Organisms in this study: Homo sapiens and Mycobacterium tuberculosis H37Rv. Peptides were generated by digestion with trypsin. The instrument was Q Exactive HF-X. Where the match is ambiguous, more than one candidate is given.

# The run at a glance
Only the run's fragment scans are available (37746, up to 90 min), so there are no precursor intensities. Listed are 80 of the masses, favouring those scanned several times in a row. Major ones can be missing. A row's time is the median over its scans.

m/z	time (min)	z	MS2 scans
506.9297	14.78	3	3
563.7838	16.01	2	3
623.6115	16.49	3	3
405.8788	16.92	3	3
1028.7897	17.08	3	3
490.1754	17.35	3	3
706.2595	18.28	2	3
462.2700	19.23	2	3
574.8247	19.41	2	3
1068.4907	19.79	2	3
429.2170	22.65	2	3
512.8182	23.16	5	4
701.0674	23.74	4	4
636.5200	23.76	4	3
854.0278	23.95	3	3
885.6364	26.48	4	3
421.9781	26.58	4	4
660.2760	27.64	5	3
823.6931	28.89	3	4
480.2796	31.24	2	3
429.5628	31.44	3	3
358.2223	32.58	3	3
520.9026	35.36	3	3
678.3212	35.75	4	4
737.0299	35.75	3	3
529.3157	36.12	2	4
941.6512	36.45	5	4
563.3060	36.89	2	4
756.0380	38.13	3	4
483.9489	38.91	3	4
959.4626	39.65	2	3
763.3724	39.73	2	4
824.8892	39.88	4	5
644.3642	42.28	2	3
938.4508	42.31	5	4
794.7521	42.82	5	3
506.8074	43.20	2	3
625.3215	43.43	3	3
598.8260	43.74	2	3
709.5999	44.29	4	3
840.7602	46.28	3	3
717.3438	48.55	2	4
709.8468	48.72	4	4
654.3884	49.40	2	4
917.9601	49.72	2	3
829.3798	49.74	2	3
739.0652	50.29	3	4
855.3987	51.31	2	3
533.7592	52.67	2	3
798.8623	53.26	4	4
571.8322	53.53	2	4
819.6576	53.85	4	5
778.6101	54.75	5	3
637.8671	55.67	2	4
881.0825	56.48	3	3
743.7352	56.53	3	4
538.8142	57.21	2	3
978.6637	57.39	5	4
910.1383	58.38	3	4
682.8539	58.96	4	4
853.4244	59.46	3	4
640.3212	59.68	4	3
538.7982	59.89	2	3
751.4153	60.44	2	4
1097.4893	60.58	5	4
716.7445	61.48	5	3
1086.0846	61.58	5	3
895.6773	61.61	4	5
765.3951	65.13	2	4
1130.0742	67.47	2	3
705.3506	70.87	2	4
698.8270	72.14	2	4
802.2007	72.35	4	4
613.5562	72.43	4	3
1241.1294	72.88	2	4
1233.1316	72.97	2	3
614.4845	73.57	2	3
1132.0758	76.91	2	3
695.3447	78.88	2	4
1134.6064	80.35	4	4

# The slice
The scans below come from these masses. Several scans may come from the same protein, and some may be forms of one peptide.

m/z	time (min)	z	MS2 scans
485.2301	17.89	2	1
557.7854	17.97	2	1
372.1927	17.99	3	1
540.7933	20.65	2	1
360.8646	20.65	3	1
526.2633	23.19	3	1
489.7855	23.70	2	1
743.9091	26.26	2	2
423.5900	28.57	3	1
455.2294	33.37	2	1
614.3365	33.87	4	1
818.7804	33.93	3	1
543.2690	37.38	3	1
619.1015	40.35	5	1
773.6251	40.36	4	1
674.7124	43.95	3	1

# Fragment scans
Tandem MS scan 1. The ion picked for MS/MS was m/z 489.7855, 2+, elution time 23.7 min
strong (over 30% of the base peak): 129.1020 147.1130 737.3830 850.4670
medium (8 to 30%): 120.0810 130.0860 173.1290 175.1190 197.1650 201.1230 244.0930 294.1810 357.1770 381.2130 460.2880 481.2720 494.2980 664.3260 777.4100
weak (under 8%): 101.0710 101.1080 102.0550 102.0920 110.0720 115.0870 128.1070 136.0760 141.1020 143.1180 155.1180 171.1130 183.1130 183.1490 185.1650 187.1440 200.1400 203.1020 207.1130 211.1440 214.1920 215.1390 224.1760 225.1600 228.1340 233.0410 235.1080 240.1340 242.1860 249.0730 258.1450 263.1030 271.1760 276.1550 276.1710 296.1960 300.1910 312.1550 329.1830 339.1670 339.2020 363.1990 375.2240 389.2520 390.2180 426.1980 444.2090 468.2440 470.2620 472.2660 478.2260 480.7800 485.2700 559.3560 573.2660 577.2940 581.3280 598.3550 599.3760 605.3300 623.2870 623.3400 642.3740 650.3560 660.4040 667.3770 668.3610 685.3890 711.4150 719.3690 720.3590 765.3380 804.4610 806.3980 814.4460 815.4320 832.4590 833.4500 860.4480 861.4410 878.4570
First choice: KLNELSFK [confident, 99%]
Source protein: Apolipoprotein B-100 (APOB, P04114)
Labelled peaks: 101.1080: a(1) | 102.0550: imm. E | 120.0810: imm. F | 129.1020: y(1)-H2O | 130.0860: y(1)-NH3 | 147.1130: y(1) | 173.1290: internal LS-CO | 183.1130: internal LS-H2O | 200.1400: internal LN-CO | 201.1230: internal LS | 207.1130: internal SF-CO | 214.1920: a(2) | 224.1760: b(2)-H2O | 225.1600: b(2)-NH3 | 228.1340: internal LN | 235.1080: internal SF | 242.1860: b(2) | 244.0930: internal NE | 276.1710: y(2)-H2O | 294.1810: y(2) | 339.1670: internal LNE-H2O | 339.2020: b(3)-NH3 | 357.1770: internal LNE | 363.1990: y(3)-H2O | 381.2130: y(3) | 444.2090: internal NELS | 468.2440: b(4)-NH3 | 470.2620: internal LNEL | 480.7800: precursor-H2O++ | 481.2720: precursor-NH3++ | 485.2700: b(4) | 494.2980: y(4) | 581.3280: b(5)-NH3 | 598.3550: b(5) | 605.3300: y(5)-H2O | 623.3400: y(5) | 667.3770: b(6)-H2O | 668.3610: b(6)-NH3 | 685.3890: b(6) | 719.3690: y(6)-H2O | 720.3590: y(6)-NH3 | 737.3830: y(6) | 804.4610: a(7) | 814.4460: b(7)-H2O | 815.4320: b(7)-NH3 | 832.4590: b(7) | 850.4670: y(7)

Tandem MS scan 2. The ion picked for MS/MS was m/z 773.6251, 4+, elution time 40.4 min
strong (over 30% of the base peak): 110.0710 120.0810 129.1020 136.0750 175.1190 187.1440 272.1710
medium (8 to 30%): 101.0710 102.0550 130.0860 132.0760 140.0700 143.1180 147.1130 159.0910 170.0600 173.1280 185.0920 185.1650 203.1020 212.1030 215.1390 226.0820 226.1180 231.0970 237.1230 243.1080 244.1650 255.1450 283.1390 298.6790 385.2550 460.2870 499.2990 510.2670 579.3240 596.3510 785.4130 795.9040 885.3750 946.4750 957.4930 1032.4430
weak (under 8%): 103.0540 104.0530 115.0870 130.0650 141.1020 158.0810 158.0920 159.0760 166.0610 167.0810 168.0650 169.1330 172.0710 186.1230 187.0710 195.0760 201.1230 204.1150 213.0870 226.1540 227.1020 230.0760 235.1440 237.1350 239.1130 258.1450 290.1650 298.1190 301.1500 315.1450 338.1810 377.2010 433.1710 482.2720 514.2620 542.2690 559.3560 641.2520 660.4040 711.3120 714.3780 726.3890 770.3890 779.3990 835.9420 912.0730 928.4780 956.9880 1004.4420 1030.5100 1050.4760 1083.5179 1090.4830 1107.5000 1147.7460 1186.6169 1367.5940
First choice: TEHGSEMLFFGNAIEGK[Carbamidomethyl]SNTVASLHTEK [likely, 70%] or TEHGSEMLFFGNAIE[Carbamidomethyl]GKSNTVASLHTEK [unlikely, 5%]
Source protein: Apolipoprotein B-100 (APOB, P04114), if the peptide is right
Labelled peaks (first sequence): 102.0550: imm. E | 104.0530: imm. M | 110.0710: imm. H | 120.0810: imm. F | 129.1020: y(1)-H2O | 130.0860: y(1)-NH3 | 147.1130: y(1) | 203.1020: a(2) | 213.0870: b(2)-H2O | 231.0970: b(2) | 243.1080: internal GNA | 258.1450: y(2)-H2O | 338.1810: internal SLH | 377.2010: y(3) | 514.2620: y(4) | 641.2520: b(6) | 711.3120: b(13)++ | 714.3780: y(6) | 770.3890: y(14)-H2O++ | 779.3990: y(14)++ | 785.4130: y(7) | 835.9420: y(15)++ | 885.3750: b(8) | 928.4780: y(17)++ | 956.9880: y(18)++ | 957.4930: y(18)++ M+1 | 1032.4430: b(9) | 1186.6169: y(11)

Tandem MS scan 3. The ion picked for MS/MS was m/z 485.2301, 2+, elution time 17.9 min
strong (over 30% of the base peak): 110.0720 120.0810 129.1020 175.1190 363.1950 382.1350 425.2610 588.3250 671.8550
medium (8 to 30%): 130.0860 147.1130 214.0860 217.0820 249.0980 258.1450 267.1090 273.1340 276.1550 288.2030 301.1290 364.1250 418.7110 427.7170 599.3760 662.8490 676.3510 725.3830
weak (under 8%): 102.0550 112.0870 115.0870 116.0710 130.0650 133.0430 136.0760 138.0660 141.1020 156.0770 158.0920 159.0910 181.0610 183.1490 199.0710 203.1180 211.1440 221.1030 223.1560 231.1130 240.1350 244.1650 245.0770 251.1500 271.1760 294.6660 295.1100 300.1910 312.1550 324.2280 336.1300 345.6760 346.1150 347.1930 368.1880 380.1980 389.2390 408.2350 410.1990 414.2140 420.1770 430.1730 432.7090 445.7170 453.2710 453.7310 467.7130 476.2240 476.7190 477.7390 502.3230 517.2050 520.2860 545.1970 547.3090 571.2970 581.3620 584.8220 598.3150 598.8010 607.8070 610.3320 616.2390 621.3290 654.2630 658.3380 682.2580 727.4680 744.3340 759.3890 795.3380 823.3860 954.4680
First choice: DEHYHIR [confident, 99%]
Source protein: Apolipoprotein B-100 (APOB, P04114)
Labelled peaks: 102.0550: imm. E | 110.0720: imm. H | 112.0870: imm. R-NH3 | 136.0760: imm. Y | 158.0920: y(1)-NH3 | 175.1190: y(1) | 217.0820: a(2) | 223.1560: internal HI-CO | 245.0770: b(2) | 249.0980: internal EH-H2O | 251.1500: internal HI | 267.1090: internal EH | 271.1760: y(2)-NH3 | 273.1340: internal HY-CO | 288.2030: y(2) | 294.6660: y(4)++ | 301.1290: internal HY | 363.1950: y(5)++ | 364.1250: b(3)-H2O | 382.1350: b(3) | 408.2350: y(3)-NH3 | 414.2140: internal YHI | 418.7110: y(6)-H2O++ | 425.2610: y(3) | 427.7170: y(6)++ | 430.1730: internal EHY | 476.2240: precursor-H2O++ | 476.7190: precursor-NH3++ | 517.2050: a(4) | 545.1970: b(4) | 571.2970: y(4)-NH3 | 588.3250: y(4) | 654.2630: a(5) | 682.2580: b(5) | 725.3830: y(5) | 795.3380: b(6)

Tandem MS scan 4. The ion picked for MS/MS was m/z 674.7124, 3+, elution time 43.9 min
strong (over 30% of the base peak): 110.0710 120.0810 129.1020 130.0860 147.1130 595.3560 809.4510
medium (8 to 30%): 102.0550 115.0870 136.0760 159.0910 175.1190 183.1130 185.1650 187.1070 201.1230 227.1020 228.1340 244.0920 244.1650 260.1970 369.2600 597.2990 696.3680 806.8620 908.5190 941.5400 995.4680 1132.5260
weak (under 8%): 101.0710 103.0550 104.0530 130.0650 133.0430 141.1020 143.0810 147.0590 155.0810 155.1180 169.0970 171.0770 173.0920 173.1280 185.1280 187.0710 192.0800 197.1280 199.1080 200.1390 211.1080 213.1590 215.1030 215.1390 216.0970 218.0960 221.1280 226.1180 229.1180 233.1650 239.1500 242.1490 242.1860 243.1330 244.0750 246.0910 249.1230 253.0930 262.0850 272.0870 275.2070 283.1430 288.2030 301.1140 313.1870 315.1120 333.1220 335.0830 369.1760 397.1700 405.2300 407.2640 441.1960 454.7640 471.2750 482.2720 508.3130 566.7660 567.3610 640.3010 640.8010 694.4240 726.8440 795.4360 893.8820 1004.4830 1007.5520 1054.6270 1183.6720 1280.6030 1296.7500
First choice: LNGEIQALELPQK[Carbamidomethyl]AEALK [unlikely, 35%]
Source protein: Apolipoprotein B-100 (APOB, P04114), if the peptide is right
Labelled peaks: 101.0710: imm. Q | 102.0550: imm. E | 129.1020: y(1)-H2O | 130.0860: y(1)-NH3 | 147.1130: y(1) | 200.1390: a(2) | 211.1080: b(2)-NH3 | 228.1340: b(2) | 242.1860: y(2)-H2O | 260.1970: y(2) | 397.1700: b(4)-NH3 | 471.2750: y(8)++ | 941.5400: y(8) | 1054.6270: y(9) | 1183.6720: y(10) | 1296.7500: y(11)

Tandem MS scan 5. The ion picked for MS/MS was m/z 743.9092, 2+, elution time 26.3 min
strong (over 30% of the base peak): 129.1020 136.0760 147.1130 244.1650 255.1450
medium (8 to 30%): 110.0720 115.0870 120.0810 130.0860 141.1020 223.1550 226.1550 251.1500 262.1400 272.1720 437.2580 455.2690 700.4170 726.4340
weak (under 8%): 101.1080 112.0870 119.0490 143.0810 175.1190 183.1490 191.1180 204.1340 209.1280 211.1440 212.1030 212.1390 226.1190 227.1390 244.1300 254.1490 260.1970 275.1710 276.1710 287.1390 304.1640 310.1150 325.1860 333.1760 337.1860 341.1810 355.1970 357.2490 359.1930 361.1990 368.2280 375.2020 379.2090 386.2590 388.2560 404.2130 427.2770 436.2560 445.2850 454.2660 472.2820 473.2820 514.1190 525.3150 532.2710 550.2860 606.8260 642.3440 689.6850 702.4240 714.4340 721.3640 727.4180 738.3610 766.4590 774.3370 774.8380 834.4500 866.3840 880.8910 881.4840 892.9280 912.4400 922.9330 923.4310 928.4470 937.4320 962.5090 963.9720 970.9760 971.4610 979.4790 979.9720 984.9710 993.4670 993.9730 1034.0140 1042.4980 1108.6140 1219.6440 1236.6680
First choice: HIQNIDIQHLAGK [confident, 99%]
Source protein: Apolipoprotein B-100 (APOB, P04114)
Labelled peaks: 101.1080: imm. K | 110.0720: imm. H | 129.1020: y(1)-H2O | 130.0860: y(1)-NH3 | 147.1130: y(1) | 204.1340: y(2) | 223.1550: a(2) | 251.1500: b(2) | 275.1710: y(3) | 361.1990: b(3)-H2O | 379.2090: b(3) | 388.2560: y(4) | 525.3150: y(5) | 550.2860: b(9)++ | 606.8260: b(10)++ | 642.3440: b(11)++ | 721.3640: b(6) | 766.4590: y(7) | 834.4500: b(7) | 881.4840: y(8) | 962.5090: b(8) | 1108.6140: y(10) | 1219.6440: y(11)-NH3 | 1236.6680: y(11)

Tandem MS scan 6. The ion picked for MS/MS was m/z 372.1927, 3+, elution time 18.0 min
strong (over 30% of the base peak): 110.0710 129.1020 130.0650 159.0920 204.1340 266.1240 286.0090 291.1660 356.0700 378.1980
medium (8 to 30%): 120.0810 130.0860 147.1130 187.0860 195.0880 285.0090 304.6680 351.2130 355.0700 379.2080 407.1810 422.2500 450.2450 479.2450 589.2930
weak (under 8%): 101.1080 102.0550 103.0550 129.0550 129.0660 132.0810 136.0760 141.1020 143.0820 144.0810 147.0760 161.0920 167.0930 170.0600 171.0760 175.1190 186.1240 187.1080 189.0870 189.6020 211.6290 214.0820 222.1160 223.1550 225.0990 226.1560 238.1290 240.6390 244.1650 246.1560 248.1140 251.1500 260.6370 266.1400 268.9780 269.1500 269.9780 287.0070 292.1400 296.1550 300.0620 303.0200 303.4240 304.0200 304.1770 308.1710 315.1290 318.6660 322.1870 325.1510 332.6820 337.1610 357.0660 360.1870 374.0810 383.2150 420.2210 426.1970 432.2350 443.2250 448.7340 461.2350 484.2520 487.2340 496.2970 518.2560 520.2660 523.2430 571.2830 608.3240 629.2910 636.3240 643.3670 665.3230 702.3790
First choice: AGHIAWTSSGK [confident, 99%]
Source protein: Apolipoprotein B-100 (APOB, P04114)
Labelled peaks: 101.1080: imm. K | 110.0710: imm. H | 129.0660: b(2) | 129.1020: y(1)-H2O | 130.0860: y(1)-NH3 | 147.1130: y(1) | 159.0920: imm. W | 186.1240: y(2)-H2O | 187.1080: y(2)-NH3 | 189.6020: y(4)++ | 204.1340: y(2) | 238.1290: a(3) | 248.1140: b(3)-H2O | 266.1240: b(3) | 291.1660: y(3) | 308.1710: internal GHI | 318.6660: b(6)++ | 322.1870: internal HIA | 351.2130: a(4) | 360.1870: y(4)-H2O | 378.1980: y(4) | 379.2080: b(4) | 422.2500: a(5) | 432.2350: b(5)-H2O | 450.2450: b(5) | 461.2350: y(5)-H2O | 479.2450: y(5) | 636.3240: b(6) | 665.3230: y(6)

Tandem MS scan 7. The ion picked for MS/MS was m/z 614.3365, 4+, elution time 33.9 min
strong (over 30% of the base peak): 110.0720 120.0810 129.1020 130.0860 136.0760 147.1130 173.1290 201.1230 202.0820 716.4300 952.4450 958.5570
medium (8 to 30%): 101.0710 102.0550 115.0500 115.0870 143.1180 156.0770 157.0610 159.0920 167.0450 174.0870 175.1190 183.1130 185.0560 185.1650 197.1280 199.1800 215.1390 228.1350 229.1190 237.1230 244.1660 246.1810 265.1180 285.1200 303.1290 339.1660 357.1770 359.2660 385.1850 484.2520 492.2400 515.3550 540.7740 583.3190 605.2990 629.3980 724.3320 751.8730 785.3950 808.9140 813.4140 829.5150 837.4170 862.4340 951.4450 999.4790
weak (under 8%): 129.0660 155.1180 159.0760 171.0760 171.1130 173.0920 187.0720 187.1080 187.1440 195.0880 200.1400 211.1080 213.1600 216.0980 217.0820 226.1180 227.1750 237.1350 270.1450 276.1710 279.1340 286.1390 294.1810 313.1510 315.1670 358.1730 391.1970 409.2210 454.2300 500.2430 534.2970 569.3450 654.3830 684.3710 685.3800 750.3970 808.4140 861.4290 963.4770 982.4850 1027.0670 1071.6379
First choice: SNTVASLHTEKNTLELSNGVIVK [confident, 99%]
Source protein: Apolipoprotein B-100 (APOB, P04114)
Labelled peaks: 102.0550: imm. E | 110.0720: imm. H | 129.1020: y(1)-H2O | 130.0860: y(1)-NH3 | 147.1130: y(1) | 174.0870: a(2) | 185.0560: b(2)-NH3 | 202.0820: b(2) | 246.1810: y(2) | 285.1200: b(3)-H2O | 303.1290: b(3) | 315.1670: internal NTV | 358.1730: internal SNGV | 359.2660: y(3) | 409.2210: internal ASLH | 515.3550: y(5) | 629.3980: y(6) | 716.4300: y(7) | 813.4140: b(15)++ | 829.5150: y(8) | 958.5570: y(9) | 1027.0670: y(19)++ | 1071.6379: y(10)

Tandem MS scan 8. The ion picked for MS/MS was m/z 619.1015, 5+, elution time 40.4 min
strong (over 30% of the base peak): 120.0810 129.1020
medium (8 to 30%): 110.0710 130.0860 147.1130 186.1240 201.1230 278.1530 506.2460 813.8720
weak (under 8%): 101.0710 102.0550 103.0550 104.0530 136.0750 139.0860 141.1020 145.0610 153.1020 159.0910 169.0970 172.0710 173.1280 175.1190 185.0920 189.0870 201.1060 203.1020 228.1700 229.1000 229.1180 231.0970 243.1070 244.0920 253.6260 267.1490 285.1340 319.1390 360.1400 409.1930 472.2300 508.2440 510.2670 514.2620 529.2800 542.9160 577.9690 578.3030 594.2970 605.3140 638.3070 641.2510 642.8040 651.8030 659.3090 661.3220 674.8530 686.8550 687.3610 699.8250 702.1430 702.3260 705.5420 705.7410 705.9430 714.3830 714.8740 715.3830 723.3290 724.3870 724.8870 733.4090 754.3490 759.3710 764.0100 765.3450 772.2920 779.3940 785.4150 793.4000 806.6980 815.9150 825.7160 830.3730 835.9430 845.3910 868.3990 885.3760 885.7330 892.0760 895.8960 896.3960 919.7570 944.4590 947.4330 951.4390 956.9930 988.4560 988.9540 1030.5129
First choice: TEHGSEMLFFGNAIEGK[Carbamidomethyl]SNTVASLHTEK [unlikely, 35%]
Source protein: Apolipoprotein B-100 (APOB, P04114), if the peptide is right
Labelled peaks: 102.0550: imm. E | 104.0530: imm. M | 110.0710: imm. H | 120.0810: imm. F | 129.1020: y(1)-H2O | 130.0860: y(1)-NH3 | 147.1130: y(1) | 203.1020: a(2) | 231.0970: b(2) | 243.1070: internal GNA | 319.1390: internal FGN | 514.2620: y(4) | 641.2510: b(6) | 714.3830: y(6) | 714.8740: y(13)++ | 772.2920: b(7) | 779.3940: y(14)++ | 785.4150: y(7) | 835.9430: y(15)++ | 885.3760: b(8) | 956.9930: y(18)++ | 988.4560: b(18)-NH3++ | 988.9540: b(18)-NH3++ M+1 | 1030.5129: y(19)++

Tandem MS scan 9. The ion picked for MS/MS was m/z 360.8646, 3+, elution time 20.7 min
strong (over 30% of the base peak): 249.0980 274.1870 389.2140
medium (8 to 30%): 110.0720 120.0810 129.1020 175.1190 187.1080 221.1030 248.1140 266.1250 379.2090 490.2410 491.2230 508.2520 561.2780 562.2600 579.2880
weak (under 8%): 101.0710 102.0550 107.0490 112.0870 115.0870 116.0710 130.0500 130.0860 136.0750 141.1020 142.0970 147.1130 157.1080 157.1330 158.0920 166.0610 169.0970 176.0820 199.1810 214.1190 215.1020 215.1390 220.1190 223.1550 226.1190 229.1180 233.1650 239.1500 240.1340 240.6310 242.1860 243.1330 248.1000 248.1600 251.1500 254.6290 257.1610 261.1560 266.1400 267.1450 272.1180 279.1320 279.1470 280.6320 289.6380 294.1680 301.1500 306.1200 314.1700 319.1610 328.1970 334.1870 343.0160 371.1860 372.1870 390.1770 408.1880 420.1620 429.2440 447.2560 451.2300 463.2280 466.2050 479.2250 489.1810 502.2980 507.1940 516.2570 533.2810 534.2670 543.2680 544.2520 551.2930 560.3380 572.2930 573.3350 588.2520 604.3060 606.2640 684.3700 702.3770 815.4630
First choice: QHIEAIDVR [confident, 99%]
Source protein: Apolipoprotein B-100 (APOB, P04114)
Labelled peaks: 101.0710: a(1) | 102.0550: imm. E | 110.0720: imm. H | 112.0870: imm. R-NH3 | 157.1080: y(1)-H2O | 158.0920: y(1)-NH3 | 175.1190: y(1) | 187.1080: internal DV-CO | 215.1020: internal DV | 215.1390: internal IE-CO | 223.1550: internal HI-CO | 229.1180: internal ID | 243.1330: internal IE | 248.1140: b(2)-H2O | 249.0980: b(2)-NH3 | 251.1500: internal HI | 254.6290: b(4)++ | 257.1610: y(2)-NH3 | 266.1250: b(2) | 274.1870: y(2) | 314.1700: internal IEA | 372.1870: y(3)-NH3 | 379.2090: b(3) | 389.2140: y(3) | 451.2300: internal HIEA | 490.2410: b(4)-H2O | 491.2230: b(4)-NH3 | 502.2980: y(4) | 508.2520: b(4) | 551.2930: a(5) | 561.2780: b(5)-H2O | 562.2600: b(5)-NH3 | 573.3350: y(5) | 579.2880: b(5) | 684.3700: y(6)-H2O | 702.3770: y(6) | 815.4630: y(7)

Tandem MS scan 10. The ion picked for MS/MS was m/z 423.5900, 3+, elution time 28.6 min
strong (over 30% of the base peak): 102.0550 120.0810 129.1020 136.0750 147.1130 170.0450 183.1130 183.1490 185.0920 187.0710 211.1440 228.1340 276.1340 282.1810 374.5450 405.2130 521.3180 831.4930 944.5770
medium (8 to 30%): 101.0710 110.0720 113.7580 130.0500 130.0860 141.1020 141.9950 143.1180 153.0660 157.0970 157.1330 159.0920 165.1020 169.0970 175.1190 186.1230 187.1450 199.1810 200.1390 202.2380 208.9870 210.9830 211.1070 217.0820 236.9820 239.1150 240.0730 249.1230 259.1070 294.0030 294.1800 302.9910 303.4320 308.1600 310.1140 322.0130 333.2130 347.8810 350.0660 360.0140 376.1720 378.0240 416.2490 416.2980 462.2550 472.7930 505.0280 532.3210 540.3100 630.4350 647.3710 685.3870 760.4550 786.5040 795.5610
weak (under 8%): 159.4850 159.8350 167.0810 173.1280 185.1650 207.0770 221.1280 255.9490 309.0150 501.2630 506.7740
First choice: INPLALK[Carbamidomethyl]ESVK [likely, 70%]
Source protein: Apolipoprotein B-100 (APOB, P04114), if the peptide is right
Labelled peaks: 102.0550: imm. E | 129.1020: y(1)-H2O | 130.0860: y(1)-NH3 | 147.1130: y(1) | 200.1390: a(2) | 211.1070: b(2)-NH3 | 228.1340: b(2) | 282.1810: internal PLA | 308.1600: b(3)-NH3 | 333.2130: y(3) | 347.8810: y(9)+++ | 416.2490: y(7)++ | 462.2550: y(4) | 472.7930: y(8)++ | 501.2630: internal K[Carbamidomethyl]ESV | 521.3180: y(9)++ | 647.3710: y(5) | 760.4550: y(6) | 831.4930: y(7) | 944.5770: y(8)

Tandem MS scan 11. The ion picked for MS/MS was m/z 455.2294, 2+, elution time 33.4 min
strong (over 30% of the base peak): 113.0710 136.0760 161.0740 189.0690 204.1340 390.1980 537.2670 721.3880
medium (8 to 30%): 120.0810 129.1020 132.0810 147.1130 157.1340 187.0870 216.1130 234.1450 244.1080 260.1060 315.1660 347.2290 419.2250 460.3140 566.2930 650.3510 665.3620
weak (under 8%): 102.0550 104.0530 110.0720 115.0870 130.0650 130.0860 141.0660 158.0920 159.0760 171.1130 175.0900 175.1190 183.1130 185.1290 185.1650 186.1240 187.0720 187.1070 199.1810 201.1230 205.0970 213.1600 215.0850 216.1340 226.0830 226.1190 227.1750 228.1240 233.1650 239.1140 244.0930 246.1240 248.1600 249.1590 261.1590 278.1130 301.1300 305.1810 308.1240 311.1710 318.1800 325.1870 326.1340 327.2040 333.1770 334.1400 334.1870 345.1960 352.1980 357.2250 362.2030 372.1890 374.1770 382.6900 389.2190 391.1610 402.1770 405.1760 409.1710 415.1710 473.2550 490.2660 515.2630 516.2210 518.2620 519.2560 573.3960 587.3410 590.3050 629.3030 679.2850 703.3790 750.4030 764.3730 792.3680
First choice: GMALFGEGK [confident, 99%]
Source protein: Apolipoprotein B-100 (APOB, P04114)
Labelled peaks: 102.0550: imm. E | 104.0530: imm. M | 120.0810: imm. F | 129.1020: y(1)-H2O | 130.0860: y(1)-NH3 | 147.1130: y(1) | 157.1340: internal AL-CO | 159.0760: internal GE-CO | 161.0740: a(2) | 185.1290: internal AL | 186.1240: y(2)-H2O | 187.0720: internal GE | 187.0870: y(4)-NH3++ | 187.1070: y(2)-NH3 | 189.0690: b(2) | 204.1340: y(2) | 205.0970: internal FG | 226.0830: internal GEG-H2O | 233.1650: internal LF-CO | 244.0930: internal GEG | 260.1060: b(3) | 261.1590: internal LF | 315.1660: y(3)-H2O | 318.1800: internal LFG | 333.1770: y(3) | 334.1400: internal FGE | 372.1890: y(4)-H2O | 389.2190: internal ALFG | 390.1980: y(4) | 391.1610: internal FGEG | 519.2560: y(5)-H2O | 537.2670: y(5) | 650.3510: y(6) | 703.3790: y(7)-H2O | 721.3880: y(7)
Likely co-fragmented peptide: ITHYNYLILSK, 3+, precursor 455.59. Ions: 234.1450: y(2) | 347.2290: y(3) | 352.1980: b(3) | 460.3140: y(4) | 515.2630: b(4) | 573.3960: y(5) | 629.3030: b(5) | 792.3680: b(6)

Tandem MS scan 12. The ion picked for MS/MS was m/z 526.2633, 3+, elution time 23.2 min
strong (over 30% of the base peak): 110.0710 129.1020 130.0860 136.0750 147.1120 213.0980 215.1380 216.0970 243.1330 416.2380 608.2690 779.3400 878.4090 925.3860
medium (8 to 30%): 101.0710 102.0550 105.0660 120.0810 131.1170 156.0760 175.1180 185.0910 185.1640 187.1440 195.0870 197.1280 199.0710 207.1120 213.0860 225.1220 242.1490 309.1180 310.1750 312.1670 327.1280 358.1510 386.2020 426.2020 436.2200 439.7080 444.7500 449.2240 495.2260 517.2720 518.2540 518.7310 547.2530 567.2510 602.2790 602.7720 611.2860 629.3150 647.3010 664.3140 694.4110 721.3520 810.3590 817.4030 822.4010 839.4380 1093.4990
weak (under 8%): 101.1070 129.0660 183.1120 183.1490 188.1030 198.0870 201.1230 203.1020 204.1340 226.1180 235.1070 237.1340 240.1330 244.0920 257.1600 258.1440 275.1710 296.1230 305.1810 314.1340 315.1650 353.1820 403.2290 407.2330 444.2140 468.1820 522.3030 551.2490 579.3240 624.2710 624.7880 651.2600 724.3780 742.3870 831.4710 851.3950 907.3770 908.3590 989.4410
First choice: LEIQSQVDSQHVGH [confident, 99%]
Source protein: Apolipoprotein B-100 (APOB, P04114)
Labelled peaks: 101.0710: imm. Q | 102.0550: imm. E | 110.0710: imm. H | 156.0760: y(1) | 195.0870: y(2)-H2O | 213.0980: y(2) | 215.1380: a(2) | 225.1220: b(2)-H2O | 243.1330: b(2) | 312.1670: y(3) | 315.1650: internal SQV | 439.7080: y(8)++ | 449.2240: y(4) | 468.1820: internal DSQH | 495.2260: y(9)-NH3++ | 547.2530: y(10)++ | 602.2790: y(11)-H2O++ | 602.7720: y(11)-NH3++ | 611.2860: y(11)++ | 624.7880: b(11)-NH3++ | 664.3140: y(6) | 779.3400: y(7) | 878.4090: y(8) | 989.4410: y(9)-NH3 | 1093.4990: y(10)

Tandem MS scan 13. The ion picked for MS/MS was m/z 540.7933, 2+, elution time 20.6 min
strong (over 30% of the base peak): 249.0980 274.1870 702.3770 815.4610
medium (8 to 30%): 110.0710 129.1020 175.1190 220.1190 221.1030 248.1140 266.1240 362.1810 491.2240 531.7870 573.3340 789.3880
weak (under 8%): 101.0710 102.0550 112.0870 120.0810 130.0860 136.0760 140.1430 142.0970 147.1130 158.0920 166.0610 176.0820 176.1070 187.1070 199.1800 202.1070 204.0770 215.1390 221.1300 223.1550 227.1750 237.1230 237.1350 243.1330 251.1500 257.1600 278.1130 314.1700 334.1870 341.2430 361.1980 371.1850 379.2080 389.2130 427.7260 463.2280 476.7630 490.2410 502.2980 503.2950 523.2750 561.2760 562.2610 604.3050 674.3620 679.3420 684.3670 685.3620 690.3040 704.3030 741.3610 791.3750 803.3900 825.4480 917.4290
Same neutral mass as scan 9, in a different charge state and at about the same time. Recurring here: scan 9's b(3), y(1), y(2), y(3), y(4), y(5), y(6) and y(7).
First choice: QHIEAIDVR [confident, 99%]
Source protein: Apolipoprotein B-100 (APOB, P04114)
Labelled peaks: 101.0710: a(1) | 102.0550: imm. E | 110.0710: imm. H | 112.0870: imm. R-NH3 | 158.0920: y(1)-NH3 | 175.1190: y(1) | 215.1390: internal IE-CO | 223.1550: internal HI-CO | 243.1330: internal IE | 248.1140: b(2)-H2O | 249.0980: b(2)-NH3 | 251.1500: internal HI | 257.1600: y(2)-NH3 | 266.1240: b(2) | 274.1870: y(2) | 314.1700: internal IEA | 361.1980: b(3)-H2O | 362.1810: b(3)-NH3 | 379.2080: b(3) | 389.2130: y(3) | 476.7630: y(8)++ | 490.2410: b(4)-H2O | 491.2240: b(4)-NH3 | 502.2980: y(4) | 531.7870: precursor-H2O++ | 561.2760: b(5)-H2O | 562.2610: b(5)-NH3 | 573.3340: y(5) | 674.3620: b(6)-H2O | 684.3670: y(6)-H2O | 702.3770: y(6) | 789.3880: b(7)-H2O | 815.4610: y(7)

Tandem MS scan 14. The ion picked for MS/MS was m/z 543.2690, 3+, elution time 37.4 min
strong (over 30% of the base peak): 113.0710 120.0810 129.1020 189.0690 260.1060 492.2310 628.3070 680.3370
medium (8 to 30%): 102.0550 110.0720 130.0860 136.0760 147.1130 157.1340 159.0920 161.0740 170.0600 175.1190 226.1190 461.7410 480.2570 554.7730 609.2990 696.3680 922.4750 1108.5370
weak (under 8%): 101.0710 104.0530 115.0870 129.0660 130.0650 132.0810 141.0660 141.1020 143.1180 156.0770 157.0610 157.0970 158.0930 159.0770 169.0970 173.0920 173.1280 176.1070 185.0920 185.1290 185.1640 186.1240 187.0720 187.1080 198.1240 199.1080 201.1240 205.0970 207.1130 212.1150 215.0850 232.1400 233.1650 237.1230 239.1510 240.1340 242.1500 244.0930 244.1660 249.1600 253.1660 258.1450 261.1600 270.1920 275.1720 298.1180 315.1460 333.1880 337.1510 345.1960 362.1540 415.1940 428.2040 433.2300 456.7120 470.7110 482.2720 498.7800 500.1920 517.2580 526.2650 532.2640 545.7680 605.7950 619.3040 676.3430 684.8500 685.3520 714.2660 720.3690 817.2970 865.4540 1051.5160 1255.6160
Against scan 11, the neutral mass is about 718.34 Da heavier. The peaks in common include scan 11's b(2) and b(3). Moved by the same mass: that scan's y(1) to 865.4540 (y(7) here), y(2) to 922.4750 (y(8) here), y(3) to 1051.5160 (y(9) here), y(4) to 1108.5370 (y(10) here), y(5) to 1255.6160 (y(11) here).
First choice: GMALFGEGK[Carbamidomethyl]AEFTGR [probable, 90%]
Source protein: Apolipoprotein B-100 (APOB, P04114)
Labelled peaks: 102.0550: imm. E | 104.0530: imm. M | 120.0810: imm. F | 141.0660: internal TG-H2O | 157.1340: internal AL-CO | 158.0930: y(1)-NH3 | 159.0770: internal TG | 161.0740: a(2) | 175.1190: y(1) | 185.1290: internal AL | 187.0720: internal GE | 189.0690: b(2) | 205.0970: internal FG | 232.1400: y(2) | 233.1650: internal LF-CO | 244.0930: internal GEG | 260.1060: b(3) | 261.1600: internal LF | 333.1880: y(3) | 433.2300: y(7)++ | 461.7410: y(8)++ | 480.2570: y(4) | 517.2580: y(9)-H2O++ | 526.2650: y(9)++ | 545.7680: y(10)-H2O++ | 554.7730: y(10)++ | 609.2990: y(5) | 619.3040: y(11)-H2O++ | 628.3070: y(11)++ | 680.3370: y(6) | 684.8500: y(12)++ | 685.3520: y(12)++ M+1 | 720.3690: y(13)++ | 865.4540: y(7) | 922.4750: y(8) | 1051.5160: y(9) | 1108.5370: y(10) | 1255.6160: y(11)

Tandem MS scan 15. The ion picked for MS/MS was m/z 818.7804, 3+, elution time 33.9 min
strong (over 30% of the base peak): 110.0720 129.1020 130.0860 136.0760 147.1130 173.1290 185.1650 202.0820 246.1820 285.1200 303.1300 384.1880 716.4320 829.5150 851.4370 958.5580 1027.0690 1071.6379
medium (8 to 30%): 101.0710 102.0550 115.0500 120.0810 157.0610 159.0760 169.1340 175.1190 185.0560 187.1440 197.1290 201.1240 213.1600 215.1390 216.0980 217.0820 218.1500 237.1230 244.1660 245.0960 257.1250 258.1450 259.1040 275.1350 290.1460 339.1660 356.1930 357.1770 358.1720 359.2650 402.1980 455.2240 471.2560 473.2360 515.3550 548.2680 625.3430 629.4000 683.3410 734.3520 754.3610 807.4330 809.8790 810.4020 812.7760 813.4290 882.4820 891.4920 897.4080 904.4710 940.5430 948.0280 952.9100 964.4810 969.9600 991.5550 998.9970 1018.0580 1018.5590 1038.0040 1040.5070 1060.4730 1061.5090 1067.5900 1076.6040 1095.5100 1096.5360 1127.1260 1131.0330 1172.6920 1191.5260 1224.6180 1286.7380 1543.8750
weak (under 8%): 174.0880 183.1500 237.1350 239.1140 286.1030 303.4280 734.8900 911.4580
The same neutral mass as scan 7, in a different charge state and at about the same time. The peaks in common include that scan's y(3), y(5), y(6), y(7), y(8), y(9), y(10) and y(19)++.
First choice: SNTVASLHTEKNTLELSNGVIVK [confident, 99%]
Source protein: Apolipoprotein B-100 (APOB, P04114)
Labelled peaks: 102.0550: imm. E | 110.0720: imm. H | 129.1020: y(1)-H2O | 130.0860: y(1)-NH3 | 147.1130: y(1) | 159.0760: internal AS | 173.1290: internal TV-CO | 174.0880: a(2) | 185.0560: b(2)-NH3 | 185.1650: internal VI-CO | 187.1440: internal TL-CO | 197.1290: internal TL-H2O | 201.1240: internal TV | 202.0820: b(2) | 213.1600: internal VI | 215.1390: internal TL | 216.0980: internal NT | 239.1140: internal HT | 246.1820: y(2) | 258.1450: internal EK | 259.1040: internal SNG | 275.1350: a(3) | 285.1200: b(3)-H2O | 286.1030: b(3)-NH3 | 303.1300: b(3) | 358.1720: internal SNGV | 359.2650: y(3) | 384.1880: b(4)-H2O | 402.1980: b(4) | 455.2240: b(5)-H2O | 473.2360: b(5) | 515.3550: y(5) | 629.4000: y(6) | 683.3410: b(13)-H2O++ | 716.4320: y(7) | 810.4020: b(8) | 812.7760: precursor-H2O+++ | 829.5150: y(8) | 882.4820: y(16)-H2O++ | 891.4920: y(16)++ | 904.4710: b(17)-H2O++ | 911.4580: b(9) | 940.5430: y(9)-H2O | 948.0280: y(17)++ | 958.5580: y(9) | 991.5550: y(18)++ | 998.9970: b(19)++ | 1018.0580: y(19)-H2O++ | 1018.5590: y(19)-NH3++ | 1027.0690: y(19)++ | 1040.5070: b(10) | 1067.5900: y(20)-H2O++ | 1071.6379: y(10) | 1076.6040: y(20)++ | 1127.1260: y(21)++ | 1172.6920: y(11) | 1286.7380: y(12) | 1543.8750: y(14)

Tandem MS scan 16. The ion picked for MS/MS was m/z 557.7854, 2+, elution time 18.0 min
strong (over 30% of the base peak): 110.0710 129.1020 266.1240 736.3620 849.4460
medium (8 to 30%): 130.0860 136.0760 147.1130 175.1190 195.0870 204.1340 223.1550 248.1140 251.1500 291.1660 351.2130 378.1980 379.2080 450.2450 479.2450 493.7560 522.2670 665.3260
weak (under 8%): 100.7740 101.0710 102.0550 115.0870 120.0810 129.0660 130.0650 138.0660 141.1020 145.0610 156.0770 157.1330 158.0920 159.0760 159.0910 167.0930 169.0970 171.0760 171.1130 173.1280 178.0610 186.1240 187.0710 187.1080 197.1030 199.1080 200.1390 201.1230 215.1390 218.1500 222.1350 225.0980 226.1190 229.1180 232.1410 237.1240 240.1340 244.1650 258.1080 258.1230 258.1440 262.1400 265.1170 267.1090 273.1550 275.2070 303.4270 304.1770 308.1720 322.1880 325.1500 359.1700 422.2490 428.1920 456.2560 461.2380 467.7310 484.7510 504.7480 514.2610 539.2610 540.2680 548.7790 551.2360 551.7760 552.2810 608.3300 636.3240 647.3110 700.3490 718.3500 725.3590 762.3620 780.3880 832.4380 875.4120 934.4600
Same neutral mass as scan 6, at another charge and at about the same time. The peaks in common include that scan's b(5), b(6), y(1), y(2), y(3), y(4), y(5) and y(6).
First choice: AGHIAWTSSGK [confident, 99%]
Source protein: Apolipoprotein B-100 (APOB, P04114)
Labelled peaks: 101.0710: a(2) | 110.0710: imm. H | 129.0660: b(2) | 129.1020: y(1)-H2O | 130.0860: y(1)-NH3 | 145.0610: internal SG | 147.1130: y(1) | 159.0910: imm. W | 167.0930: internal GH-CO | 186.1240: y(2)-H2O | 187.1080: y(2)-NH3 | 195.0870: internal GH | 204.1340: y(2) | 223.1550: internal HI-CO | 248.1140: b(3)-H2O | 251.1500: internal HI | 258.1230: internal AW | 266.1240: b(3) | 273.1550: y(3)-H2O | 291.1660: y(3) | 308.1720: internal GHI | 322.1880: internal HIA | 351.2130: a(4) | 359.1700: internal AWT | 378.1980: y(4) | 379.2080: b(4) | 422.2490: a(5) | 450.2450: b(5) | 461.2380: y(5)-H2O | 479.2450: y(5) | 484.7510: y(9)-H2O++ | 493.7560: y(9)++ | 522.2670: y(10)++ | 548.7790: precursor-H2O++ | 608.3300: a(6) | 636.3240: b(6) | 647.3110: y(6)-H2O | 665.3260: y(6) | 718.3500: y(7)-H2O | 736.3620: y(7) | 849.4460: y(8)

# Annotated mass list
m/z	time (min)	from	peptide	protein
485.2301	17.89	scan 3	DEHYHIR	APOB
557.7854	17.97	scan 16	AGHIAWTSSGK	APOB
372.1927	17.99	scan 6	AGHIAWTSSGK	APOB
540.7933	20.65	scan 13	QHIEAIDVR	APOB
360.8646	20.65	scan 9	QHIEAIDVR	APOB
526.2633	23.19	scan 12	LEIQSQVDSQHVGH	APOB
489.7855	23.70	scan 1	KLNELSFK	APOB
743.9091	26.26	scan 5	HIQNIDIQHLAGK	APOB
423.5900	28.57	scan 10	INPLALK[Carbamidomethyl]ESVK (uncertain)	APOB, if the peptide is right
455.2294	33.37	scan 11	GMALFGEGK	APOB
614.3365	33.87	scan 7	SNTVASLHTEKNTLELSNGVIVK	APOB
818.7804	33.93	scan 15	SNTVASLHTEKNTLELSNGVIVK	APOB
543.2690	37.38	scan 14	GMALFGEGK[Carbamidomethyl]AEFTGR	APOB
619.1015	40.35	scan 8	TEHGSEMLFFGNAIEGK[Carbamidomethyl]SNTVASLHTEK (only a guess)	APOB, if the peptide is right
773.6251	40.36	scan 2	TEHGSEMLFFGNAIEGK[Carbamidomethyl]SNTVASLHTEK (uncertain)	APOB, if the peptide is right
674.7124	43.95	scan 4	LNGEIQALELPQK[Carbamidomethyl]AEALK (only a guess)	APOB, if the peptide is right

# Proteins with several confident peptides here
- Scans 1, 3, 5, 6, 7, 9, 11, 12, 13, 14, 15 and 16: 9 peptides of Apolipoprotein B-100 (APOB, P04114). These scans cover residues 2213-2219, 2272-2284, 2287-2295, 2403-2410, 2854-2876, 2916-2926, 2986-2999 and 3006-3020 of its 4563 residues. Scans 2, 4, 8 and 10 may belong here too.